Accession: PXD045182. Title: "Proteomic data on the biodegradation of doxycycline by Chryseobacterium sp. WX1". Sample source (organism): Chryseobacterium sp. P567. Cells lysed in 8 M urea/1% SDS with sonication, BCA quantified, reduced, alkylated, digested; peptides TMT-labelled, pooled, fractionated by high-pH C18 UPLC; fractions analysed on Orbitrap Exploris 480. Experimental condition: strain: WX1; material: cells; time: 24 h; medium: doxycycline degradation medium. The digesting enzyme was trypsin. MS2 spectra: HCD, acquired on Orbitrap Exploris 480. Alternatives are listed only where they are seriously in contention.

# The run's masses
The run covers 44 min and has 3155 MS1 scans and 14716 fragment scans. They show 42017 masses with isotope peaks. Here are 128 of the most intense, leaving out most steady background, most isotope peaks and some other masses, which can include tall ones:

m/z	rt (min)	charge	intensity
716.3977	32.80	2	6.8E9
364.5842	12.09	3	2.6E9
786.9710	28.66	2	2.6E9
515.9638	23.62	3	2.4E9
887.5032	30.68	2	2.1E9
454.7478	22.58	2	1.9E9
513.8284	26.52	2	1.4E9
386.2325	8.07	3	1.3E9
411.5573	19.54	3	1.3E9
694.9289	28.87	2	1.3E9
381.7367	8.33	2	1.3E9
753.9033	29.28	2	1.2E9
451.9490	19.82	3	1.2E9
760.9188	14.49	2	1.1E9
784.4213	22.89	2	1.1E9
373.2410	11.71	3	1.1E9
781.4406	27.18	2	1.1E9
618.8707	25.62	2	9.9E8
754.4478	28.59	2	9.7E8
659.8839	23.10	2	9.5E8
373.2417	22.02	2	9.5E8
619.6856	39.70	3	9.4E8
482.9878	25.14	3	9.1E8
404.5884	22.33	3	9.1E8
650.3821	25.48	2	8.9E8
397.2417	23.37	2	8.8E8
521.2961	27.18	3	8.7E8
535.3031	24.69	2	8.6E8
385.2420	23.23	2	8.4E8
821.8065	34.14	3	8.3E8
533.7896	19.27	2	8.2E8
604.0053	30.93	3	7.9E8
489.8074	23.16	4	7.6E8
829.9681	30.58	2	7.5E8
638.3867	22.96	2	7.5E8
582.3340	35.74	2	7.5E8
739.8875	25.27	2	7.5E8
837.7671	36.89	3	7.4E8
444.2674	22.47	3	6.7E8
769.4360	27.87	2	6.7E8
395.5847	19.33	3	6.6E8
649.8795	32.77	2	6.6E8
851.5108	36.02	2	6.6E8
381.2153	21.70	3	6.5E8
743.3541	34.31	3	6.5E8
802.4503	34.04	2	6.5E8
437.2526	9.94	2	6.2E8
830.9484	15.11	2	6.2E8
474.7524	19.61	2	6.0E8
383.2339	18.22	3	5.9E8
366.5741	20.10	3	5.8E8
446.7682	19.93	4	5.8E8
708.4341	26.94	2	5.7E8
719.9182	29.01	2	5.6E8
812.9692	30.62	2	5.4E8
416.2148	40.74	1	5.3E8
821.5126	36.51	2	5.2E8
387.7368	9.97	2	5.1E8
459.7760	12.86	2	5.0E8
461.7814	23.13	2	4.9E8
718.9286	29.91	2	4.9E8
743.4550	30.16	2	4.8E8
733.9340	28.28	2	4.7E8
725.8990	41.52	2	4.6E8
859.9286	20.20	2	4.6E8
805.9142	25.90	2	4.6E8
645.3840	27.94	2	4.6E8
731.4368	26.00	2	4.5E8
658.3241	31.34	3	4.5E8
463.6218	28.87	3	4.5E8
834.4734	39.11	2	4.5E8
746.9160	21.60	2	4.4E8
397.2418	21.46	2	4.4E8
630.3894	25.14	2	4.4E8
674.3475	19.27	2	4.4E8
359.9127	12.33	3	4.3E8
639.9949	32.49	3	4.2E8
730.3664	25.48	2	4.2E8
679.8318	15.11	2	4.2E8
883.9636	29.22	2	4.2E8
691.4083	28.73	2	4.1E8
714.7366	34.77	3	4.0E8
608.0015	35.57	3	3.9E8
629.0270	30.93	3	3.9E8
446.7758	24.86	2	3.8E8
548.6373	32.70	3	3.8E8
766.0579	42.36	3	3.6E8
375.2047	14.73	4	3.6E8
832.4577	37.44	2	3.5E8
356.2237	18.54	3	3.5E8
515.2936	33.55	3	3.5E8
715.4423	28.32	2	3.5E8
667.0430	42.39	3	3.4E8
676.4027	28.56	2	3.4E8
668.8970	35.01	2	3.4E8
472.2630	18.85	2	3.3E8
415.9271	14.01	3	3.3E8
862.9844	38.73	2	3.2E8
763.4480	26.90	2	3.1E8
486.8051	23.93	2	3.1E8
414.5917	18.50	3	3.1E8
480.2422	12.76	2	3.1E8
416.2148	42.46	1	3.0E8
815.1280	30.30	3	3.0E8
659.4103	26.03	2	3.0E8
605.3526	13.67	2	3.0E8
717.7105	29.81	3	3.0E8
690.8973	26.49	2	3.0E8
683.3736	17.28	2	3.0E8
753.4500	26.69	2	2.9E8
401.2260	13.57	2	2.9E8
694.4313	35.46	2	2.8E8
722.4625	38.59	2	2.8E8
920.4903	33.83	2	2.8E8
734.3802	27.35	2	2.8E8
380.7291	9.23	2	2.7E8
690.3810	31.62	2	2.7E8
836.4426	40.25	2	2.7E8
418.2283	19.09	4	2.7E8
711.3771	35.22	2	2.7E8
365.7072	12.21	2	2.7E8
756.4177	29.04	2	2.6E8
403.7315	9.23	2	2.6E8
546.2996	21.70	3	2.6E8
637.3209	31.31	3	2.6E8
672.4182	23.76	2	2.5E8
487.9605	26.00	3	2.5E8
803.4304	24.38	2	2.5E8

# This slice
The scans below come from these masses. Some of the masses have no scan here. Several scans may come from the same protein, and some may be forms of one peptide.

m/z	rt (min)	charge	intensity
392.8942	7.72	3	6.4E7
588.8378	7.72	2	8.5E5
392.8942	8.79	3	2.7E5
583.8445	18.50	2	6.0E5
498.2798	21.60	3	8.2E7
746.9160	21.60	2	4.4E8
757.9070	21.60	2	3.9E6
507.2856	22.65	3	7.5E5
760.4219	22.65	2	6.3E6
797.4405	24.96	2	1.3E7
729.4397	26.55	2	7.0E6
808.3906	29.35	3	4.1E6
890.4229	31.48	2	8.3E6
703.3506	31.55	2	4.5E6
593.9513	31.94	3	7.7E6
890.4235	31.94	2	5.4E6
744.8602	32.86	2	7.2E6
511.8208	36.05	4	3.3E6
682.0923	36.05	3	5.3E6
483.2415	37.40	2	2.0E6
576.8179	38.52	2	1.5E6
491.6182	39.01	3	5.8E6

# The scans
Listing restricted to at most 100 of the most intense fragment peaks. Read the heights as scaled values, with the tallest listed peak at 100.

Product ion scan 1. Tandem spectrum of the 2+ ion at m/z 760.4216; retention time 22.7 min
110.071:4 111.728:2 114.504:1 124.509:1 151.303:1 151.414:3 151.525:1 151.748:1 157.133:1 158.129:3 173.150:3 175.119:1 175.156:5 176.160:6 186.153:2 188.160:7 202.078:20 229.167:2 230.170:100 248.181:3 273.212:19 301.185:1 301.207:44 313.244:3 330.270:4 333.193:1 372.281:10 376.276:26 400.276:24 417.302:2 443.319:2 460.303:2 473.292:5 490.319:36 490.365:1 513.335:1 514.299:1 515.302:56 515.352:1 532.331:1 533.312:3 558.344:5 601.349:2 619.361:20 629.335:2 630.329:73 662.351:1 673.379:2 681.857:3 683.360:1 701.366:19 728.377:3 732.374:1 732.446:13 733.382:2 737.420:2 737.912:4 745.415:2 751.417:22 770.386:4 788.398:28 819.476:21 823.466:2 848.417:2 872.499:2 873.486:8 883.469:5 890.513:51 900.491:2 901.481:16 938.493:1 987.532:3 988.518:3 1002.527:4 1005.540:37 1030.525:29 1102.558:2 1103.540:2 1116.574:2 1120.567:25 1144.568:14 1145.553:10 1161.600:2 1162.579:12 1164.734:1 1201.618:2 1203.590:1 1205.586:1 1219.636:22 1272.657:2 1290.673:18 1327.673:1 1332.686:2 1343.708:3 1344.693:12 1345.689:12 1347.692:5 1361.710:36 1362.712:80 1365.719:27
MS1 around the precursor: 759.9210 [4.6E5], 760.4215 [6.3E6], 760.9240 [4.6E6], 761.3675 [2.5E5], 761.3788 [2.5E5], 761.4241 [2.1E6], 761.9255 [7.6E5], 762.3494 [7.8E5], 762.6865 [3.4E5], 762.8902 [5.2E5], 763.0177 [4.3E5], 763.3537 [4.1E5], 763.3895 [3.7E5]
Call: (tmt)-AVDDASLENK(tmt) (99%)
Source protein: Pyridoxal-phosphate dependent enzyme (EU348_04305, A0A411DJI8, Chryseobacterium indologenes)
Matched peaks: 376.28: y1, 490.32: y2, 619.36: y3, 732.45: y4, 819.48: y5, 890.51: y6, 1005.54: y7, 1120.57: y8, 1219.64: y9, 301.21: b1, 400.28: b2, 515.30: b3, 630.33: b4, 701.37: b5, 788.40: b6, 901.48: b7, 1030.53: b8, 1144.57: b9, 473.29: y2-NH3, 601.35: y3-H2O, 872.50: y6-H2O, 873.49: y6-NH3, 987.53: y7-H2O, 988.52: y7-NH3, 1102.56: y8-H2O, 1103.54: y8-NH3, 1201.62: y9-H2O, 683.36: b5-H2O, 770.39: b6-H2O, 883.47: b7-H2O, 273.21: a1, 372.28: a2, 1002.53: a8, 1116.57: a9, 751.42: prec-H2O++, 230.17: cleaved tag

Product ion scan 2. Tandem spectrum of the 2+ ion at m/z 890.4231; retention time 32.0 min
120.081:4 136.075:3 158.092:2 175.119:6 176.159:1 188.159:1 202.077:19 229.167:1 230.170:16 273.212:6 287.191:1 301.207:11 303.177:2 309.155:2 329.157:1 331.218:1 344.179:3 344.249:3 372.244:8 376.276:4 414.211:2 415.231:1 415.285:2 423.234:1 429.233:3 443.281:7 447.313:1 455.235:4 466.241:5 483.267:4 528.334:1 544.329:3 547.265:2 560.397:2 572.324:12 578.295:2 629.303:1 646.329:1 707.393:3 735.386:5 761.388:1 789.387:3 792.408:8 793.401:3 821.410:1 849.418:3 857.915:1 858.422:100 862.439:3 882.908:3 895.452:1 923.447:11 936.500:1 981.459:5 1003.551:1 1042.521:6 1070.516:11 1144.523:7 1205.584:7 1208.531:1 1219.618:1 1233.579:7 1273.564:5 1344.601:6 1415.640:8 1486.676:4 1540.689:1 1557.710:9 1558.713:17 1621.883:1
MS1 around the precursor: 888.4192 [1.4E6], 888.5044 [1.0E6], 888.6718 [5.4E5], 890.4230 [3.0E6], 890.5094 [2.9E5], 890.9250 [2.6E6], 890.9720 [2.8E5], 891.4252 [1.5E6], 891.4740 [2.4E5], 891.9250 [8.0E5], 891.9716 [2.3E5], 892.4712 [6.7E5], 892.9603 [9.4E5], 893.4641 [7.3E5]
Call: (tmt)-AAAEYGMFYPM(ox)GAR (95%)
Source protein: Pyridoxal phosphate-dependent aminotransferase family protein (EU348_11290, A0A411DMY8, Chryseobacterium indologenes)
Matched peaks: 175.12: y1, 303.18: y3, 547.27: y5, 1208.53: y10, 301.21: b1, 372.24: b2, 443.28: b3, 572.32: b4, 735.39: b5, 792.41: b6, 923.45: b7, 1070.52: b8, 1233.58: b9, 158.09: y1-NH3, 483.27: y5-CH4SO, 646.33: y6-CH4SO, 793.40: y7-CH4SO, 981.46: y9-CH4SO, 1144.52: y10-CH4SO, 1273.56: y11-CH4SO, 1344.60: y12-CH4SO, 1415.64: y13-CH4SO, 273.21: a1, 344.25: a2, 415.29: a3, 544.33: a4, 707.39: a5, 895.45: a7, 1042.52: a8, 1205.58: a9, 858.42: prec-CH4SO++, 120.08: immonium F, 136.08: immonium Y, 230.17: cleaved tag

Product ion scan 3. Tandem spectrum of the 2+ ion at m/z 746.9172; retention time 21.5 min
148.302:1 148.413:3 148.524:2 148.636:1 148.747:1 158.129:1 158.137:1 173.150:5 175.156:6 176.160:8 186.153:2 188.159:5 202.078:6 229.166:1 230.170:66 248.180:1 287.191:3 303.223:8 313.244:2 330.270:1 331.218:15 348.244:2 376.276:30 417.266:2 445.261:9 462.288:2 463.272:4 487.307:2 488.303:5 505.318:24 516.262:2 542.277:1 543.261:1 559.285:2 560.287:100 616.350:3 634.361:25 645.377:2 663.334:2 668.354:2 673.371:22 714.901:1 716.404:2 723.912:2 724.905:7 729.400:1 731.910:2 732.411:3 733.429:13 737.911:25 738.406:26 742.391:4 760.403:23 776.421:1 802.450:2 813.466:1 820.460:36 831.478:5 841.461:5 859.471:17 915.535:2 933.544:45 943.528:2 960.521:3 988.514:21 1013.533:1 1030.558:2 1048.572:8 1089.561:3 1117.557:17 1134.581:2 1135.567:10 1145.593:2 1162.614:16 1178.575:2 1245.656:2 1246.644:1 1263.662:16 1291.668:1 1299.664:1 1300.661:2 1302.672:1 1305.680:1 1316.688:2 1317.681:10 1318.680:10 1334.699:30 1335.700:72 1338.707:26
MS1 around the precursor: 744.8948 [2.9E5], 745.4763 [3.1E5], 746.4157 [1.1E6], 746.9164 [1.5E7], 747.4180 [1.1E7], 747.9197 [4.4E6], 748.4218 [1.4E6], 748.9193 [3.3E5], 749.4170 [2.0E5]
Call: (tmt)-TNDISVEEK(tmt) (99%)
Source protein: Zinc ribbon domain (EU348_08440, A0A411DLF6, Chryseobacterium indologenes)
Matched peaks: 376.28: y1, 505.32: y2, 634.36: y3, 733.43: y4, 820.46: y5, 933.54: y6, 1048.57: y7, 1162.61: y8, 331.22: b1, 445.26: b2, 560.29: b3, 673.37: b4, 760.40: b5, 859.47: b6, 988.51: b7, 1117.56: b8, 487.31: y2-H2O, 616.35: y3-H2O, 716.40: y4-NH3, 802.45: y5-H2O, 915.54: y6-H2O, 1030.56: y7-H2O, 1145.59: y8-NH3, 542.28: b3-H2O, 543.26: b3-NH3, 742.39: b5-H2O, 841.46: b6-H2O, 303.22: a1, 417.27: a2, 645.38: a4, 732.41: a5, 831.48: a6, 960.52: a7, 1089.56: a8, 737.91: prec-H2O++, 738.41: prec-NH3++, 230.17: cleaved tag

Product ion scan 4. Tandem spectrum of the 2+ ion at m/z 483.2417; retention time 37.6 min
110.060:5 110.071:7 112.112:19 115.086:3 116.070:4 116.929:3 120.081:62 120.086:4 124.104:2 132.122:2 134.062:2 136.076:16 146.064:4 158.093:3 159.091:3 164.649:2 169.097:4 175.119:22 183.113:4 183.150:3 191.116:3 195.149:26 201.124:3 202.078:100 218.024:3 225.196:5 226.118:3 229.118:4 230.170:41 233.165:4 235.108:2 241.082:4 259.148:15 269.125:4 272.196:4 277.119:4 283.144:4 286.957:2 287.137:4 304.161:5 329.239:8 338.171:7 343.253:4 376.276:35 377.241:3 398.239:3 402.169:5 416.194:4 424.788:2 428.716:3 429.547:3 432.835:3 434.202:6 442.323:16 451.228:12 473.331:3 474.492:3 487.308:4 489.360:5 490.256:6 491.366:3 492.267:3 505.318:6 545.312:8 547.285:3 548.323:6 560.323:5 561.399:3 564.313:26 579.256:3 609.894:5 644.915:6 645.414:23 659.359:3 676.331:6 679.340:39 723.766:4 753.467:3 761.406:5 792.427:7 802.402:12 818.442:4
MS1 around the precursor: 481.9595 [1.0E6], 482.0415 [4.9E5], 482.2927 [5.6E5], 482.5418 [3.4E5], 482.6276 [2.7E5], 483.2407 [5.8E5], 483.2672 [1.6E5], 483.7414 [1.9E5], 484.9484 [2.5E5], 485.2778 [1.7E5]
Call: (ac)-MLDIFER (99%)
Source protein: Pyridoxal phosphate-dependent aminotransferase family protein (EU348_11290, A0A411DMY8, Chryseobacterium indologenes)
Matched peaks: 175.12: y1, 304.16: y2, 451.23: y3, 564.31: y4, 679.34: y5, 792.43: y6, 402.17: b3, 158.09: y1-NH3, 434.20: y3-NH3, 547.29: y4-NH3, 146.06: a1, 259.15: a2, 120.08: immonium F

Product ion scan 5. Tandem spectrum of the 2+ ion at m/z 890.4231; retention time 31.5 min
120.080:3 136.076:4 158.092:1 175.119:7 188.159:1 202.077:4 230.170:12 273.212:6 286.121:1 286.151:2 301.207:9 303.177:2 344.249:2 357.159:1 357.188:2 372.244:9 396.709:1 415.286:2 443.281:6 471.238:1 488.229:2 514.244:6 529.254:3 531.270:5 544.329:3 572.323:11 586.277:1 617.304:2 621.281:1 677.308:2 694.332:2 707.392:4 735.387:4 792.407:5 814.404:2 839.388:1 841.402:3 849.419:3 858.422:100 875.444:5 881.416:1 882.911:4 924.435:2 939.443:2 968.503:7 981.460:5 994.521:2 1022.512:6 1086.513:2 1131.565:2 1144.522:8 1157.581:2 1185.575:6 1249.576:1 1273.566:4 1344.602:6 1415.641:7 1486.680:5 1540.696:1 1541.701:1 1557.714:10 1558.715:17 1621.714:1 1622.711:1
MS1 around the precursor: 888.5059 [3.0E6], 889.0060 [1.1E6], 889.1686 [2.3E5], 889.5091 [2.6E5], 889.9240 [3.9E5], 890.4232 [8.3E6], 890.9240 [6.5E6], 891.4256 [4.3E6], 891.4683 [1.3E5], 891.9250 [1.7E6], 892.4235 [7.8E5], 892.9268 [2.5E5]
The same precursor as scan 2. A modification may sit on another residue here, which would move the fragments between the two sites. Recurring here: scan 2's b1, b2, b3, b4, b5, b6, y1 and y3.
Call: (tmt)-AAAEYGM(ox)FYPMGAR (99%)
Source protein: Pyridoxal phosphate-dependent aminotransferase family protein (EU348_11290, A0A411DMY8, Chryseobacterium indologenes)
Matched peaks: 175.12: y1, 303.18: y3, 531.27: y5, 694.33: y6, 841.40: y7, 301.21: b1, 372.24: b2, 443.28: b3, 572.32: b4, 735.39: b5, 792.41: b6, 939.44: b7, 1086.51: b8, 1249.58: b9, 158.09: y1-NH3, 286.15: y3-NH3, 514.24: y5-NH3, 677.31: y6-NH3, 924.44: y8-CH4SO, 981.46: y9-CH4SO, 1144.52: y10-CH4SO, 1273.57: y11-CH4SO, 1344.60: y12-CH4SO, 1415.64: y13-CH4SO, 875.44: b7-CH4SO, 1022.51: b8-CH4SO, 1185.58: b9-CH4SO, 273.21: a1, 344.25: a2, 415.29: a3, 544.33: a4, 707.39: a5, 858.42: prec-CH4SO++, 881.42: prec-H2O++, 286.12: internal PMG, 357.16: internal PMGA, 120.08: immonium F, 136.08: immonium Y, 230.17: cleaved tag

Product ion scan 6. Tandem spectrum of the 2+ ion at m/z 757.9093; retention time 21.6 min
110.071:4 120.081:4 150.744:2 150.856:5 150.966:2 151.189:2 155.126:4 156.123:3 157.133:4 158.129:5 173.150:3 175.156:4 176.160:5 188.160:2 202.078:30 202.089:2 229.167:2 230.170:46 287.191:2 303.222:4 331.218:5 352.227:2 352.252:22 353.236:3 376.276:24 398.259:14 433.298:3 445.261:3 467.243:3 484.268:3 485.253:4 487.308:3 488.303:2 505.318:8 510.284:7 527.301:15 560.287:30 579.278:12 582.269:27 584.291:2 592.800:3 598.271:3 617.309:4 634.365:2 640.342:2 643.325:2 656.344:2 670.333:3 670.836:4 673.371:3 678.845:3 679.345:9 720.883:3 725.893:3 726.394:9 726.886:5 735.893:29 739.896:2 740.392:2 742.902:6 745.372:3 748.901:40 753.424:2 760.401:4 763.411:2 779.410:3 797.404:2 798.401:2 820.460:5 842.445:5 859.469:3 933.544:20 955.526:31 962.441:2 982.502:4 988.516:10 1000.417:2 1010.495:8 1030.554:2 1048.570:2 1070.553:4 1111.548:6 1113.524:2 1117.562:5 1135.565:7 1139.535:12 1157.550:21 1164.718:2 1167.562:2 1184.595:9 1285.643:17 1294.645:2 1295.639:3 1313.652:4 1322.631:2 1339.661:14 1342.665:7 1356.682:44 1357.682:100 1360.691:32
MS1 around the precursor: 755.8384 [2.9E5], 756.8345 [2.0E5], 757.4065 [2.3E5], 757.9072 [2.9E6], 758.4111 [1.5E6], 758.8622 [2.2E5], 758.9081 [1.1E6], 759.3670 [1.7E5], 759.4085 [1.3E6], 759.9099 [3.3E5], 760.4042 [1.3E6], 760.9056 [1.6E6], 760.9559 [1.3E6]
Compared with scan 3, the neutral mass is about 21.98 Da heavier. Shared peaks include scan 3's b1, b2, b3, b4, b5, b6, b7 and y1. Moved by the same mass: scan 3's b8 to 1139.54, y2 to 527.30, y3 to 656.34, y5 to 842.45, y6 to 955.53.
Call: (tmt)-TNDISVEEK(tmt) and a sodium ion in place of a proton (+21.982 Da), position not fixed by the fragments (90%)
Source protein: Zinc ribbon domain (EU348_08440, A0A411DLF6, Chryseobacterium indologenes)
Matched peaks: 376.28: y1, 527.30: y2, 656.34: y3, 842.45: y5, 955.53: y6, 1070.55: y7, 1184.60: y8, 592.80: y8++, 331.22: b1, 445.26: b2, 560.29: b3, 673.37: b4, 760.40: b5, 859.47: b6, 988.52: b7, 1139.54: b8, 1167.56: y8-NH3, 584.29: y8-NH3++, 303.22: a1, 1111.55: a8, 748.90: prec-H2O++, 230.17: cleaved tag

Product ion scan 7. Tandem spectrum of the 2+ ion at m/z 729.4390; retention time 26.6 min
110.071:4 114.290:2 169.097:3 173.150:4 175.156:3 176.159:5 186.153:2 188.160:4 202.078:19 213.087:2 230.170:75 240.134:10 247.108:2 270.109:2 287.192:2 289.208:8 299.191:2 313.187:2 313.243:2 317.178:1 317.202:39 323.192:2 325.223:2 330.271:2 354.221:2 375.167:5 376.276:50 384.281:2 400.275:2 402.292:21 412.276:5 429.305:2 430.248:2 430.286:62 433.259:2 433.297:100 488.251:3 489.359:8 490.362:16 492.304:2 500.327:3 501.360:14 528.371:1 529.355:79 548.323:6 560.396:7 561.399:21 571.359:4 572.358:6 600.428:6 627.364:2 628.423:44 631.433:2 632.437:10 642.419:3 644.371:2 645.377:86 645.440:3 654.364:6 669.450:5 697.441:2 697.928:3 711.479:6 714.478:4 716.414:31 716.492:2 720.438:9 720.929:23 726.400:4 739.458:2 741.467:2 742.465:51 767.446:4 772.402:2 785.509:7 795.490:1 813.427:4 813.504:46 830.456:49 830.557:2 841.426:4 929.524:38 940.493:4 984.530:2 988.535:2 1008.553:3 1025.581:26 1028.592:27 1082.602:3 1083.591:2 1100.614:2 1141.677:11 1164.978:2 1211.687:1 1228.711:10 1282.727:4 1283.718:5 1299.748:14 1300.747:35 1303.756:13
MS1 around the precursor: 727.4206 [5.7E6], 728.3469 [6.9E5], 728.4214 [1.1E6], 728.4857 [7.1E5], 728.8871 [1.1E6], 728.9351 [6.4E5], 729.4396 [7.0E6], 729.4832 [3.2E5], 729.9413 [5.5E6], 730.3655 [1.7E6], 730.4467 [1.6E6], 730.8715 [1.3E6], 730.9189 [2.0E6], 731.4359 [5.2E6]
Call: (tmt)-SIVVNAPN(deam)GK(tmt) (99%)
Source protein: Tail-specific protease (EU348_19075, A0A411DS04, Chryseobacterium indologenes)
Matched peaks: 376.28: y1, 433.30: y2, 548.32: y3, 645.38: y4, 716.41: y5, 830.46: y6, 929.52: y7, 1028.59: y8, 1141.68: y9, 317.20: b1, 430.29: b2, 529.36: b3, 628.42: b4, 742.47: b5, 813.50: b6, 1025.58: b8, 1082.60: b9, 627.36: y4-H2O, 813.43: y6-NH3, 412.28: b2-H2O, 795.49: b6-H2O, 1008.55: b8-NH3, 289.21: a1, 402.29: a2, 501.36: a3, 600.43: a4, 785.51: a6, 720.44: prec-H2O++, 720.93: prec-NH3++, 169.10: internal AP, 213.09: internal PN(deam), 270.11: internal PN(deam)G, 313.19: internal VVN, 230.17: cleaved tag

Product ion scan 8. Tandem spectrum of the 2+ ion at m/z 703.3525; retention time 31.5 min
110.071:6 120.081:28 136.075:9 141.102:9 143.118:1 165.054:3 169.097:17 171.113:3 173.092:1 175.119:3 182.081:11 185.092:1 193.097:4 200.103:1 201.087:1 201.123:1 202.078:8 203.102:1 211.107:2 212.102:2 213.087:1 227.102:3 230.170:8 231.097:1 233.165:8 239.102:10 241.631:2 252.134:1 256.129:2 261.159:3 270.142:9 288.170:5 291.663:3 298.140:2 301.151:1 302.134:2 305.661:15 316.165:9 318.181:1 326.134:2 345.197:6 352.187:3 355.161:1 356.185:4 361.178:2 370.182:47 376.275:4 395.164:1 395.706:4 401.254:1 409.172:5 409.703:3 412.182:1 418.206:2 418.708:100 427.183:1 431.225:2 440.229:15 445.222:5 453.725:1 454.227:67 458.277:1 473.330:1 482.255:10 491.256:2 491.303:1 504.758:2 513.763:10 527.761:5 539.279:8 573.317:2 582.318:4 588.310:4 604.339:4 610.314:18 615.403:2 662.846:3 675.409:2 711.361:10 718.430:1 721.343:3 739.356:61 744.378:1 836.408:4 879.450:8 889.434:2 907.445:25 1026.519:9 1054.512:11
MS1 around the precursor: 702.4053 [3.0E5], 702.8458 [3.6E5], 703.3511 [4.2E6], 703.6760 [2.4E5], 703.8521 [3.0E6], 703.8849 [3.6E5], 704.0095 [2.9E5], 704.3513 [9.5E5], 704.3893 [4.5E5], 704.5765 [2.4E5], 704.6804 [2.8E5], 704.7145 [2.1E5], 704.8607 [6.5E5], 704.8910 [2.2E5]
Call: (tmt)-DHGAEPAFLGY (99%)
Source protein: Methionine aminopeptidase (map, A0A1Z3VZG4, Chryseobacterium indologenes)
Matched peaks: 182.08: y1, 239.10: y2, 352.19: y3, 345.20: b1, 482.26: b2, 539.28: b3, 610.31: b4, 739.36: b5, 370.18: b5++, 836.41: b6, 418.71: b6++, 907.45: b7, 454.23: b7++, 1054.51: b8, 527.76: b8++, 721.34: b5-H2O, 361.18: b5-H2O++, 409.70: b6-H2O++, 889.43: b7-H2O, 445.22: b7-H2O++, 582.32: a4, 711.36: a5, 879.45: a7, 1026.52: a8, 141.10: internal PA-CO, 143.12: internal LG-CO, 169.10: internal PA, 171.11: internal LG, 173.09: internal AE-CO, 201.09: internal AE, 227.10: internal EP, 233.17: internal FL-CO, 261.16: internal FL, 298.14: internal AEP, 316.17: internal PAF, 318.18: internal FLG, 355.16: internal GAEP, 395.16: internal HGAE, 110.07: immonium H, 120.08: immonium F, 136.08: immonium Y, 230.17: cleaved tag

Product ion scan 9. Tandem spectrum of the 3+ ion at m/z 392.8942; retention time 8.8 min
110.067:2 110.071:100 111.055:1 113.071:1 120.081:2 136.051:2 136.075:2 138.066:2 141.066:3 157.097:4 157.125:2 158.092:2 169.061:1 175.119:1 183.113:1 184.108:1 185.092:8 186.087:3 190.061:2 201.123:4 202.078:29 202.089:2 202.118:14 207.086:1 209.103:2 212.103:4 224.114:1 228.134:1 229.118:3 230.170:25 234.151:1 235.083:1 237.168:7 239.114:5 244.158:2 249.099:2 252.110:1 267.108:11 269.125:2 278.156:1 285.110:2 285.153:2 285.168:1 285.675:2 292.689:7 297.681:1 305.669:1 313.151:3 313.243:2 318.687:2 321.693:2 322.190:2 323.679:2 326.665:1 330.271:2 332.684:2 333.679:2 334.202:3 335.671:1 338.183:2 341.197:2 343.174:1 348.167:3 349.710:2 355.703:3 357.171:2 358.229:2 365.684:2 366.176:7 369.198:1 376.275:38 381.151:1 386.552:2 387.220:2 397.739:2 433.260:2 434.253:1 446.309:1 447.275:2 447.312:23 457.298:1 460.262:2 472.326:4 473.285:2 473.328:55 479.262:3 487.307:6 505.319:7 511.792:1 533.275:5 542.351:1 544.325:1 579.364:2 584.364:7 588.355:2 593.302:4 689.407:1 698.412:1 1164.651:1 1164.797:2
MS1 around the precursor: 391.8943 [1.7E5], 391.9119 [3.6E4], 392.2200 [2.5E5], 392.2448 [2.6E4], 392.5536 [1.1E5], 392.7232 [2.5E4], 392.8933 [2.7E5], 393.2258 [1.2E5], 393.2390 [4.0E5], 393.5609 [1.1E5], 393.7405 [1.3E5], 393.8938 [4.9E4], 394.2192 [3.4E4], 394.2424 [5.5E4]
Call: HEVINHAK(tmt) (99%)
Source protein: Zinc ribbon domain (EU348_08440, A0A411DLF6, Chryseobacterium indologenes)
Matched peaks: 376.28: y1, 447.31: y2, 584.36: y3, 292.69: y3++, 698.41: y4, 349.71: y4++, 267.11: b2, 366.18: b3, 479.26: b4, 593.30: b5, 365.68: b6++, 341.20: y4-NH3++, 397.74: y5-NH3++, 447.28: y6-NH3++, 511.79: y7-NH3++, 249.10: b2-H2O, 348.17: b3-H2O, 357.17: b6-NH3++, 239.11: a2, 338.18: a3, 387.22: prec-NH3+++, 201.12: internal EV-CO, 209.10: internal HA, 224.11: internal NH-CO, 228.13: internal IN, 229.12: internal EV, 252.11: internal NH, 110.07: immonium H, 230.17: cleaved tag

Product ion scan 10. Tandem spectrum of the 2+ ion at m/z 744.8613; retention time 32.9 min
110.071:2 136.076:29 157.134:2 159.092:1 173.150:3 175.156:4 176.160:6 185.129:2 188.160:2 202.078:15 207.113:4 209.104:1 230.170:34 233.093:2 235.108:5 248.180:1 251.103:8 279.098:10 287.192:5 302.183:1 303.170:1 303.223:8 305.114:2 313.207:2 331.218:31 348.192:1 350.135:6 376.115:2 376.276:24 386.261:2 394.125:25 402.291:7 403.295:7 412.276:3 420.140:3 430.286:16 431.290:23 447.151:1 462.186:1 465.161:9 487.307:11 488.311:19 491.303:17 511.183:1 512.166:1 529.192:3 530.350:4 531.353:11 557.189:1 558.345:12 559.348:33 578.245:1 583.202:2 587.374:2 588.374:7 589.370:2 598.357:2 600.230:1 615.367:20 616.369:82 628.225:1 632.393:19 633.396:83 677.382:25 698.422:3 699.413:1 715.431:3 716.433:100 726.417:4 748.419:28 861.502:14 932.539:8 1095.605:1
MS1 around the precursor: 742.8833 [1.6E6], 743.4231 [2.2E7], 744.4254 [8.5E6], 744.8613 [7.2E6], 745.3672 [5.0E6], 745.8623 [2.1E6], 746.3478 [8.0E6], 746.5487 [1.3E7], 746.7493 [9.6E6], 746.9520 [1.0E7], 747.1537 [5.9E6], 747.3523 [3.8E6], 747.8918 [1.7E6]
Call: YDDYALAWDK(tmt) (99%)
Source protein: Tail-specific protease (EU348_19075, A0A411DS04, Chryseobacterium indologenes)
Matched peaks: 376.28: y1, 491.30: y2, 677.38: y3, 748.42: y4, 861.50: y5, 932.54: y6, 1095.61: y7, 279.10: b2, 394.13: b3, 557.19: b4, 628.23: b5, 376.12: b3-H2O, 251.10: a2, 529.19: a4, 600.23: a5, 348.19: internal YAL, 350.14: internal DYA, 465.16: internal DDYA, 136.08: immonium Y, 159.09: immonium W, 230.17: cleaved tag

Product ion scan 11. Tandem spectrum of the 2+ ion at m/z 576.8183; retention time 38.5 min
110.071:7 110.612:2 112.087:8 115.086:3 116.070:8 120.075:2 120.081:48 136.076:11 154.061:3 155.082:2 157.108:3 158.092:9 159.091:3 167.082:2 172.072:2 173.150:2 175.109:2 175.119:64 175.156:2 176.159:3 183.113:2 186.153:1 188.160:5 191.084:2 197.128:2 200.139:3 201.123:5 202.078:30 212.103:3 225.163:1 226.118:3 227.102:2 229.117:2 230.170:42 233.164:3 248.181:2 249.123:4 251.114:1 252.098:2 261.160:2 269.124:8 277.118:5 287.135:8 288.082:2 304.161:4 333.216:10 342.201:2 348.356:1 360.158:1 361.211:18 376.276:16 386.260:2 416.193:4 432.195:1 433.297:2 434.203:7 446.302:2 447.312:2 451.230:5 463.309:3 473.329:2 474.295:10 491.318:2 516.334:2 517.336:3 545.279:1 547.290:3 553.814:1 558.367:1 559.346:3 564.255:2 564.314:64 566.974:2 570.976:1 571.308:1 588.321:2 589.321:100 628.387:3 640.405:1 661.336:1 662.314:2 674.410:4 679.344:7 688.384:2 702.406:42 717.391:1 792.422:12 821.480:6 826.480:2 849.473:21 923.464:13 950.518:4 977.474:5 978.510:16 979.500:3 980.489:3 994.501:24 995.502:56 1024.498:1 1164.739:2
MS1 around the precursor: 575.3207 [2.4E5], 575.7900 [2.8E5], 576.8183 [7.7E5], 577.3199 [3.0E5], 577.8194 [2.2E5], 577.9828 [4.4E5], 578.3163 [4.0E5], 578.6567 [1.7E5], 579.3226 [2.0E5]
Compared with scan 4, this peptide measures about 187.15 Da heavier. Shared peaks include scan 4's y1, y2, y3, y4, y5 and y6. Moved by the same mass: scan 4's b3 to 589.32.
Call: (tmt)-MLDIFER (99%)
Source protein: Pyridoxal phosphate-dependent aminotransferase family protein (EU348_11290, A0A411DMY8, Chryseobacterium indologenes)
Matched peaks: 175.12: y1, 304.16: y2, 451.23: y3, 564.31: y4, 679.34: y5, 792.42: y6, 361.21: b1, 474.30: b2, 589.32: b3, 702.41: b4, 849.47: b5, 978.51: b6, 157.11: y1-H2O, 158.09: y1-NH3, 287.14: y2-NH3, 434.20: y3-NH3, 547.29: y4-NH3, 661.34: y5-H2O, 662.31: y5-NH3, 571.31: b3-H2O, 333.22: a1, 446.30: a2, 674.41: a4, 821.48: a5, 950.52: a6, 201.12: internal LD-CO, 229.12: internal LD, 233.16: internal IF-CO, 249.12: internal FE-CO, 261.16: internal IF, 277.12: internal FE, 342.20: internal LDI, 112.09: immonium R-NH3, 120.08: immonium F, 230.17: cleaved tag

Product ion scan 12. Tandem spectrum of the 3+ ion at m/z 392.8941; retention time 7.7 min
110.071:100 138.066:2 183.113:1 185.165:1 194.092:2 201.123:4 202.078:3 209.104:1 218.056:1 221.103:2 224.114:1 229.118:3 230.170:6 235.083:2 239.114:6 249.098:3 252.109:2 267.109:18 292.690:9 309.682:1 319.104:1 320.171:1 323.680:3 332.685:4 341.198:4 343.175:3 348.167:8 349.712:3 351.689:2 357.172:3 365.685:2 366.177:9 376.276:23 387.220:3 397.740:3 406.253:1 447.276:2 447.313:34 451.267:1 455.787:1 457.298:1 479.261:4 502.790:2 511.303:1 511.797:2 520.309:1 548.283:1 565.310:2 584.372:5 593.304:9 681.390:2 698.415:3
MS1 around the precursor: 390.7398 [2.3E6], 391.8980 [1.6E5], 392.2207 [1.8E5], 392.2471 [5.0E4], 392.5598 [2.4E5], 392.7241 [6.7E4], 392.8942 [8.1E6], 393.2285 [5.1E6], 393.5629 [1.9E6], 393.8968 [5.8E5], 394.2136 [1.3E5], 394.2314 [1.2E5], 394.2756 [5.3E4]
Same precursor as scan 9. Recurring here: that scan's b5, b6++, y1, y2, y3, y3++, y4 and y4++.
Call: HEVINHAK(tmt) (99%)
Source protein: Zinc ribbon domain (EU348_08440, A0A411DLF6, Chryseobacterium indologenes)
Matched peaks: 376.28: y1, 447.31: y2, 584.37: y3, 292.69: y3++, 698.42: y4, 349.71: y4++, 406.25: y5++, 455.79: y6++, 520.31: y7++, 267.11: b2, 366.18: b3, 479.26: b4, 593.30: b5, 365.69: b6++, 681.39: y4-NH3, 341.20: y4-NH3++, 397.74: y5-NH3++, 447.28: y6-NH3++, 511.30: y7-H2O++, 511.80: y7-NH3++, 249.10: b2-H2O, 348.17: b3-H2O, 357.17: b6-NH3++, 239.11: a2, 451.27: a4, 565.31: a5, 387.22: prec-NH3+++, 201.12: internal EV-CO, 209.10: internal HA, 224.11: internal NH-CO, 229.12: internal EV, 252.11: internal NH, 110.07: immonium H, 230.17: cleaved tag

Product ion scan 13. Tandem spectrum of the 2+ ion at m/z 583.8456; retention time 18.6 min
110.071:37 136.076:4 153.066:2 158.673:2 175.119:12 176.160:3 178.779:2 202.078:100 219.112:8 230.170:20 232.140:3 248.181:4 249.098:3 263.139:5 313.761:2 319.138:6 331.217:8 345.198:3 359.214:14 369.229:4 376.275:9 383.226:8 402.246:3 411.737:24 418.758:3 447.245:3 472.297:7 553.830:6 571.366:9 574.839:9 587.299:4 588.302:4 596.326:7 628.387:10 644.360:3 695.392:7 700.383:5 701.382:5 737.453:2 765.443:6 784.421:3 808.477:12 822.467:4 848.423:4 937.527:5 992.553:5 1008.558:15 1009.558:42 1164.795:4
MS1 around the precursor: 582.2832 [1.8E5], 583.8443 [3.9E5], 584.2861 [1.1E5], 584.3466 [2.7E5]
Call: (tmt)-ELVGHGLGR (99%)
Source protein: Methionine aminopeptidase (map, A0A1Z3VZG4, Chryseobacterium indologenes)
Matched peaks: 175.12: y1, 232.14: y2, 402.25: y4, 596.33: y6, 695.39: y7, 808.48: y8, 359.21: b1, 472.30: b2, 571.37: b3, 628.39: b4, 765.44: b5, 383.23: b5++, 822.47: b6, 411.74: b6++, 331.22: a1, 737.45: a5, 574.84: prec-H2O++, 110.07: immonium H, 230.17: cleaved tag

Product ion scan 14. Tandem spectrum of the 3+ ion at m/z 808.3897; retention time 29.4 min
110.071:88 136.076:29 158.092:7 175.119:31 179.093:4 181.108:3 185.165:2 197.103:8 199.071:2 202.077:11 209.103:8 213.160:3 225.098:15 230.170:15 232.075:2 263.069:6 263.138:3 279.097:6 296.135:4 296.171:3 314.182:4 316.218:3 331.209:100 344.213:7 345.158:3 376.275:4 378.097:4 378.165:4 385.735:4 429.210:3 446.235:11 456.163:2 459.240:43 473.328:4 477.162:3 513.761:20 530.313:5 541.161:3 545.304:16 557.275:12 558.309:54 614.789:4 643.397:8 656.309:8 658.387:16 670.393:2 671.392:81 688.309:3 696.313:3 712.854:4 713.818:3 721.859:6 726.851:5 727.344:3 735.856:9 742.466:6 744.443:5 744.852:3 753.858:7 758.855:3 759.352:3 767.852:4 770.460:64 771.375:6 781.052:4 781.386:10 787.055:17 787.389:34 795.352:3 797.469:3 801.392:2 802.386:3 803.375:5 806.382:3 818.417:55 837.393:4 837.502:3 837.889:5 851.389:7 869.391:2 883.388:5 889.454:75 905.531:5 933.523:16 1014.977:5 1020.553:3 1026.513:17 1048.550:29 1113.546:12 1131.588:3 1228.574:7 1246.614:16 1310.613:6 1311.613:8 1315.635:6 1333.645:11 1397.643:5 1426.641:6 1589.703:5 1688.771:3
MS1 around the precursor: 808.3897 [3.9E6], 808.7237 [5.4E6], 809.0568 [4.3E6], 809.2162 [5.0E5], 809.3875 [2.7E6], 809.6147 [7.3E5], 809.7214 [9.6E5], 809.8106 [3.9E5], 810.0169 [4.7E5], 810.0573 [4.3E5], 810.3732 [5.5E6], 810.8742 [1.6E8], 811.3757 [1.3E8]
Call: (tmt)-NDVIVYDM(ox)DSHAC(cam)IVDGVR (99%)
Source protein: Pyridoxal phosphate-dependent aminotransferase family protein (EU348_11290, A0A411DMY8, Chryseobacterium indologenes)
Matched peaks: 175.12: y1, 331.21: y3, 446.24: y4, 545.30: y5, 658.39: y6, 818.42: y7, 889.45: y8, 1026.51: y9, 513.76: y9++, 1113.55: y10, 557.28: y10++, 1228.57: y11, 614.79: y11++, 688.31: y12++, 344.21: b1, 459.24: b2, 558.31: b3, 671.39: b4, 770.46: b5, 933.52: b6, 1048.55: b7, 1310.61: b9, 1397.64: b10, 767.85: b11++, 803.38: b12++, 883.39: b13++, 158.09: y1-NH3, 314.18: y3-NH3, 429.21: y4-NH3, 801.39: y7-NH3, 1311.61: y12-CH4SO, 656.31: y12-CH4SO++, 1426.64: y13-CH4SO, 1589.70: y14-CH4SO, 1688.77: y15-CH4SO, 1131.59: b8-CH4SO, 1246.61: b9-CH4SO, 1333.65: b10-CH4SO, 758.86: b11-H2O++, 316.22: a1, 530.31: a3, 643.40: a4, 742.47: a5, 905.53: a6, 1020.55: a7, 787.06: prec-CH4SO+++, 802.39: prec-H2O+++, 181.11: internal HA-CO, 185.17: internal VI-CO, 197.10: internal SH-CO, 209.10: internal HA, 213.16: internal VI, 225.10: internal SH, 232.08: internal AC(cam), 263.07: internal DM(ox), 263.14: internal VY, 279.10: internal YD, 296.14: internal SHA, 345.16: internal AC(cam)I, 378.10: internal DM(ox)D, 378.17: internal VYD, 456.16: internal SHAC(cam), 541.16: internal YDM(ox)D, 110.07: immonium H, 136.08: immonium Y, 230.17: cleaved tag, 759.35: b11-H2O++ M+1, 787.39: prec-CH4SO+++ M+1

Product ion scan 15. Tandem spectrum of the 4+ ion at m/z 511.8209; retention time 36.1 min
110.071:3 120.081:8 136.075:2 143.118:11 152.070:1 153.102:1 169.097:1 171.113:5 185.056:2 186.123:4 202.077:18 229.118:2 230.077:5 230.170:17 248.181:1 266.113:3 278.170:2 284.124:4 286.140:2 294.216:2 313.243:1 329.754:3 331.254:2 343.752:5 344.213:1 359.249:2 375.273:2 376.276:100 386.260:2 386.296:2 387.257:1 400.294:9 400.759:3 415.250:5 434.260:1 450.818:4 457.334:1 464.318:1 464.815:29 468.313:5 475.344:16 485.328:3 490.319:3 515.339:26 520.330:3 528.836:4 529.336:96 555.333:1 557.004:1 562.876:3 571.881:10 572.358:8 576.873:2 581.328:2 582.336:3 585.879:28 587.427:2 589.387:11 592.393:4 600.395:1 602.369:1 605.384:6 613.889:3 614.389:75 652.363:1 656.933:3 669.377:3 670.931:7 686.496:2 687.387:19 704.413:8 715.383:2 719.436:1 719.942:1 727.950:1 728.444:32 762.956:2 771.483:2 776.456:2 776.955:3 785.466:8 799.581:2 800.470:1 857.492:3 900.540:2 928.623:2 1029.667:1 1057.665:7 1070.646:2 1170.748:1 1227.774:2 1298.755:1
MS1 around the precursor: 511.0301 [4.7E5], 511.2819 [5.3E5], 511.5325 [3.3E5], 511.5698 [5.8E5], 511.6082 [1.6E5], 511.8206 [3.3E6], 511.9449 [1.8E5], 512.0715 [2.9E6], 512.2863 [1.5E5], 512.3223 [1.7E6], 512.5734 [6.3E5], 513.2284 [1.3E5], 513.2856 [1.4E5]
Call: (tmt)-K(tmt)VLEEIGLDNVK(tmt) (99%)
Source protein: Polyprenol monophosphomannose synthase (EG352_16220, A0A3G5YWB6, Chryseobacterium indologenes)
Matched peaks: 376.28: y1, 475.34: y2, 589.39: y3, 704.41: y4, 587.43: b1, 294.22: b1++, 686.50: b2, 343.75: b2++, 799.58: b3, 400.29: b3++, 928.62: b4, 464.82: b4++, 1057.67: b5, 529.34: b5++, 1170.75: b6, 585.88: b6++, 1227.77: b7, 614.39: b7++, 670.93: b8++, 728.44: b9++, 785.47: b10++, 359.25: y1-NH3, 457.33: y2-H2O, 572.36: y3-NH3, 687.39: y4-NH3, 800.47: y5-NH3, 857.49: y6-NH3, 520.33: b5-H2O++, 576.87: b6-H2O++, 605.38: b7-H2O++, 719.44: b9-H2O++, 776.46: b10-H2O++, 776.96: b10-NH3++, 1029.67: a5, 143.12: internal IG-CO, 171.11: internal IG, 229.12: internal LD, 230.08: internal DN, 286.14: internal GLD, 230.17: cleaved tag, 719.94: b9-H2O++ M+1

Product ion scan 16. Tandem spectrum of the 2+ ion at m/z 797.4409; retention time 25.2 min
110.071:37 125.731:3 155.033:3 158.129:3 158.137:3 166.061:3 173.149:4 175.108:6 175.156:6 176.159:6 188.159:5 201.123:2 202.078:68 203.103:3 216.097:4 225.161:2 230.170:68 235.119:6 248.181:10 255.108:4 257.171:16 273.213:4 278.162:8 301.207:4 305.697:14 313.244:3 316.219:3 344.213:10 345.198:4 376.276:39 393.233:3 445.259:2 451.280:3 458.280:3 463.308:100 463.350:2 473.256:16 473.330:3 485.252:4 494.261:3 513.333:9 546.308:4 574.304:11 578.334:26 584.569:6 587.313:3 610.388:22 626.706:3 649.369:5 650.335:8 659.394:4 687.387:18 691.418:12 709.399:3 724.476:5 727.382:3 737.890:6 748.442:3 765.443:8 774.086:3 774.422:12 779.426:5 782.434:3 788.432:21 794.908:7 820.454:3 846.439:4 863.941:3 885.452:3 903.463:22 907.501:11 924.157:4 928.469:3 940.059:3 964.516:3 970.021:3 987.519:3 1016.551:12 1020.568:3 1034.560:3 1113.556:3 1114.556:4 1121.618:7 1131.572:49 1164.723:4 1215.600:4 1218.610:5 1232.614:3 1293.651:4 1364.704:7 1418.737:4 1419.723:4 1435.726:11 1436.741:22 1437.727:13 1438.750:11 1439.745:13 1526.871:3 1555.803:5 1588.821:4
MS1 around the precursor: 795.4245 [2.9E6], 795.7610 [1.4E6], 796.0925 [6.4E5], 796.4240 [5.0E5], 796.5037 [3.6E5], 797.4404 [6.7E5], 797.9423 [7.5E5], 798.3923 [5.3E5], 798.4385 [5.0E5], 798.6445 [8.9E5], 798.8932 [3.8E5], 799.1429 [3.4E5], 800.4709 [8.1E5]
Call: (tmt)-NETLSELN(deam)SK(tmt) (99%)
Source protein: a variant or close relative of Zinc ribbon domain (EU348_08440, A0A411DLF6, Chryseobacterium indologenes)
Matched peaks: 376.28: y1, 463.31: y2, 578.33: y3, 691.42: y4, 820.45: y5, 907.50: y6, 1020.57: y7, 1121.62: y8, 344.21: b1, 473.26: b2, 574.30: b3, 687.39: b4, 774.42: b5, 903.46: b6, 1016.55: b7, 1131.57: b8, 1218.61: b9, 885.45: b6-H2O, 1113.56: b8-H2O, 1114.56: b8-NH3, 316.22: a1, 445.26: a2, 546.31: a3, 659.39: a4, 788.43: prec-H2O++, 201.12: internal LS, 230.17: cleaved tag

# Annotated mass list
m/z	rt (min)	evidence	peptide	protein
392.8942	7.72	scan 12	HEVINHAK(tmt)	Zinc ribbon domain (A0A411DLF6)
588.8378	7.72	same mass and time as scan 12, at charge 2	HEVINHAK(tmt)	Zinc ribbon domain (A0A411DLF6)
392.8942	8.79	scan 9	HEVINHAK(tmt)	Zinc ribbon domain (A0A411DLF6)
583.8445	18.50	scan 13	(tmt)-ELVGHGLGR	map
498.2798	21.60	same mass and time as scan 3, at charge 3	(tmt)-TNDISVEEK(tmt)	Zinc ribbon domain (A0A411DLF6)
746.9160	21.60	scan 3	(tmt)-TNDISVEEK(tmt)	Zinc ribbon domain (A0A411DLF6)
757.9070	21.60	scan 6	(tmt)-TNDISVEEK(tmt) and a sodium ion in place of a proton (+21.982 Da), position not fixed by the fragments	Zinc ribbon domain (A0A411DLF6)
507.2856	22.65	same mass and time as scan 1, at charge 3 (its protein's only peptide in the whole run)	(tmt)-AVDDASLENK(tmt)	Pyridoxal-phosphate dependent enzyme (A0A411DJI8) (rests on one peptide)
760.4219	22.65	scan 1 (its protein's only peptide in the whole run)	(tmt)-AVDDASLENK(tmt)	Pyridoxal-phosphate dependent enzyme (A0A411DJI8) (rests on one peptide)
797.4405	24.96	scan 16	(tmt)-NETLSELN(deam)SK(tmt)	a variant or close relative of Zinc ribbon domain (A0A411DLF6)
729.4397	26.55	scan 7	(tmt)-SIVVNAPN(deam)GK(tmt)	Tail-specific protease (A0A411DS04)
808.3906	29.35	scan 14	(tmt)-NDVIVYDM(ox)DSHAC(cam)IVDGVR	Pyridoxal phosphate-dependent aminotransferase family protein (A0A411DMY8)
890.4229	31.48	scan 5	(tmt)-AAAEYGM(ox)FYPMGAR	Pyridoxal phosphate-dependent aminotransferase family protein (A0A411DMY8)
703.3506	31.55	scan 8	(tmt)-DHGAEPAFLGY	map
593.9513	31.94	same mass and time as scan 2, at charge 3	(tmt)-AAAEYGMFYPM(ox)GAR	Pyridoxal phosphate-dependent aminotransferase family protein (A0A411DMY8)
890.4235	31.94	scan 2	(tmt)-AAAEYGMFYPM(ox)GAR	Pyridoxal phosphate-dependent aminotransferase family protein (A0A411DMY8)
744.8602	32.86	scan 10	YDDYALAWDK(tmt)	Tail-specific protease (A0A411DS04)
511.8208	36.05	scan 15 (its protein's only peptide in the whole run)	(tmt)-K(tmt)VLEEIGLDNVK(tmt)	Polyprenol monophosphomannose synthase (A0A3G5YWB6) (rests on one peptide)
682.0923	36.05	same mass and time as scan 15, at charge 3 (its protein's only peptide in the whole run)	(tmt)-K(tmt)VLEEIGLDNVK(tmt)	Polyprenol monophosphomannose synthase (A0A3G5YWB6) (rests on one peptide)
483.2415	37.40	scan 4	(ac)-MLDIFER	Pyridoxal phosphate-dependent aminotransferase family protein (A0A411DMY8)
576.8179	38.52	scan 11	(tmt)-MLDIFER	Pyridoxal phosphate-dependent aminotransferase family protein (A0A411DMY8)
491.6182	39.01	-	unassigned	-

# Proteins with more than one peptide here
- Scans 2, 4, 5, 11 and 14: 3 peptides of Pyridoxal phosphate-dependent aminotransferase family protein (EU348_11290, A0A411DMY8, Chryseobacterium indologenes). These scans cover residues 1-7, 70-83 and 129-147 of its 424 residues.
- Scans 3, 6, 9, 12 and 16: 3 peptides of Zinc ribbon domain (EU348_08440, A0A411DLF6, Chryseobacterium indologenes) or of its close relatives.
- Scans 7 and 10: 2 peptides of Tail-specific protease (EU348_19075, A0A411DS04, Chryseobacterium indologenes). These scans cover residues 369-378 and 570-579 of its 709 residues.
- Scans 8 and 13: 2 peptides of Methionine aminopeptidase (map, A0A1Z3VZG4, Chryseobacterium indologenes). These scans cover residues 50-60 and 164-172 of its 269 residues.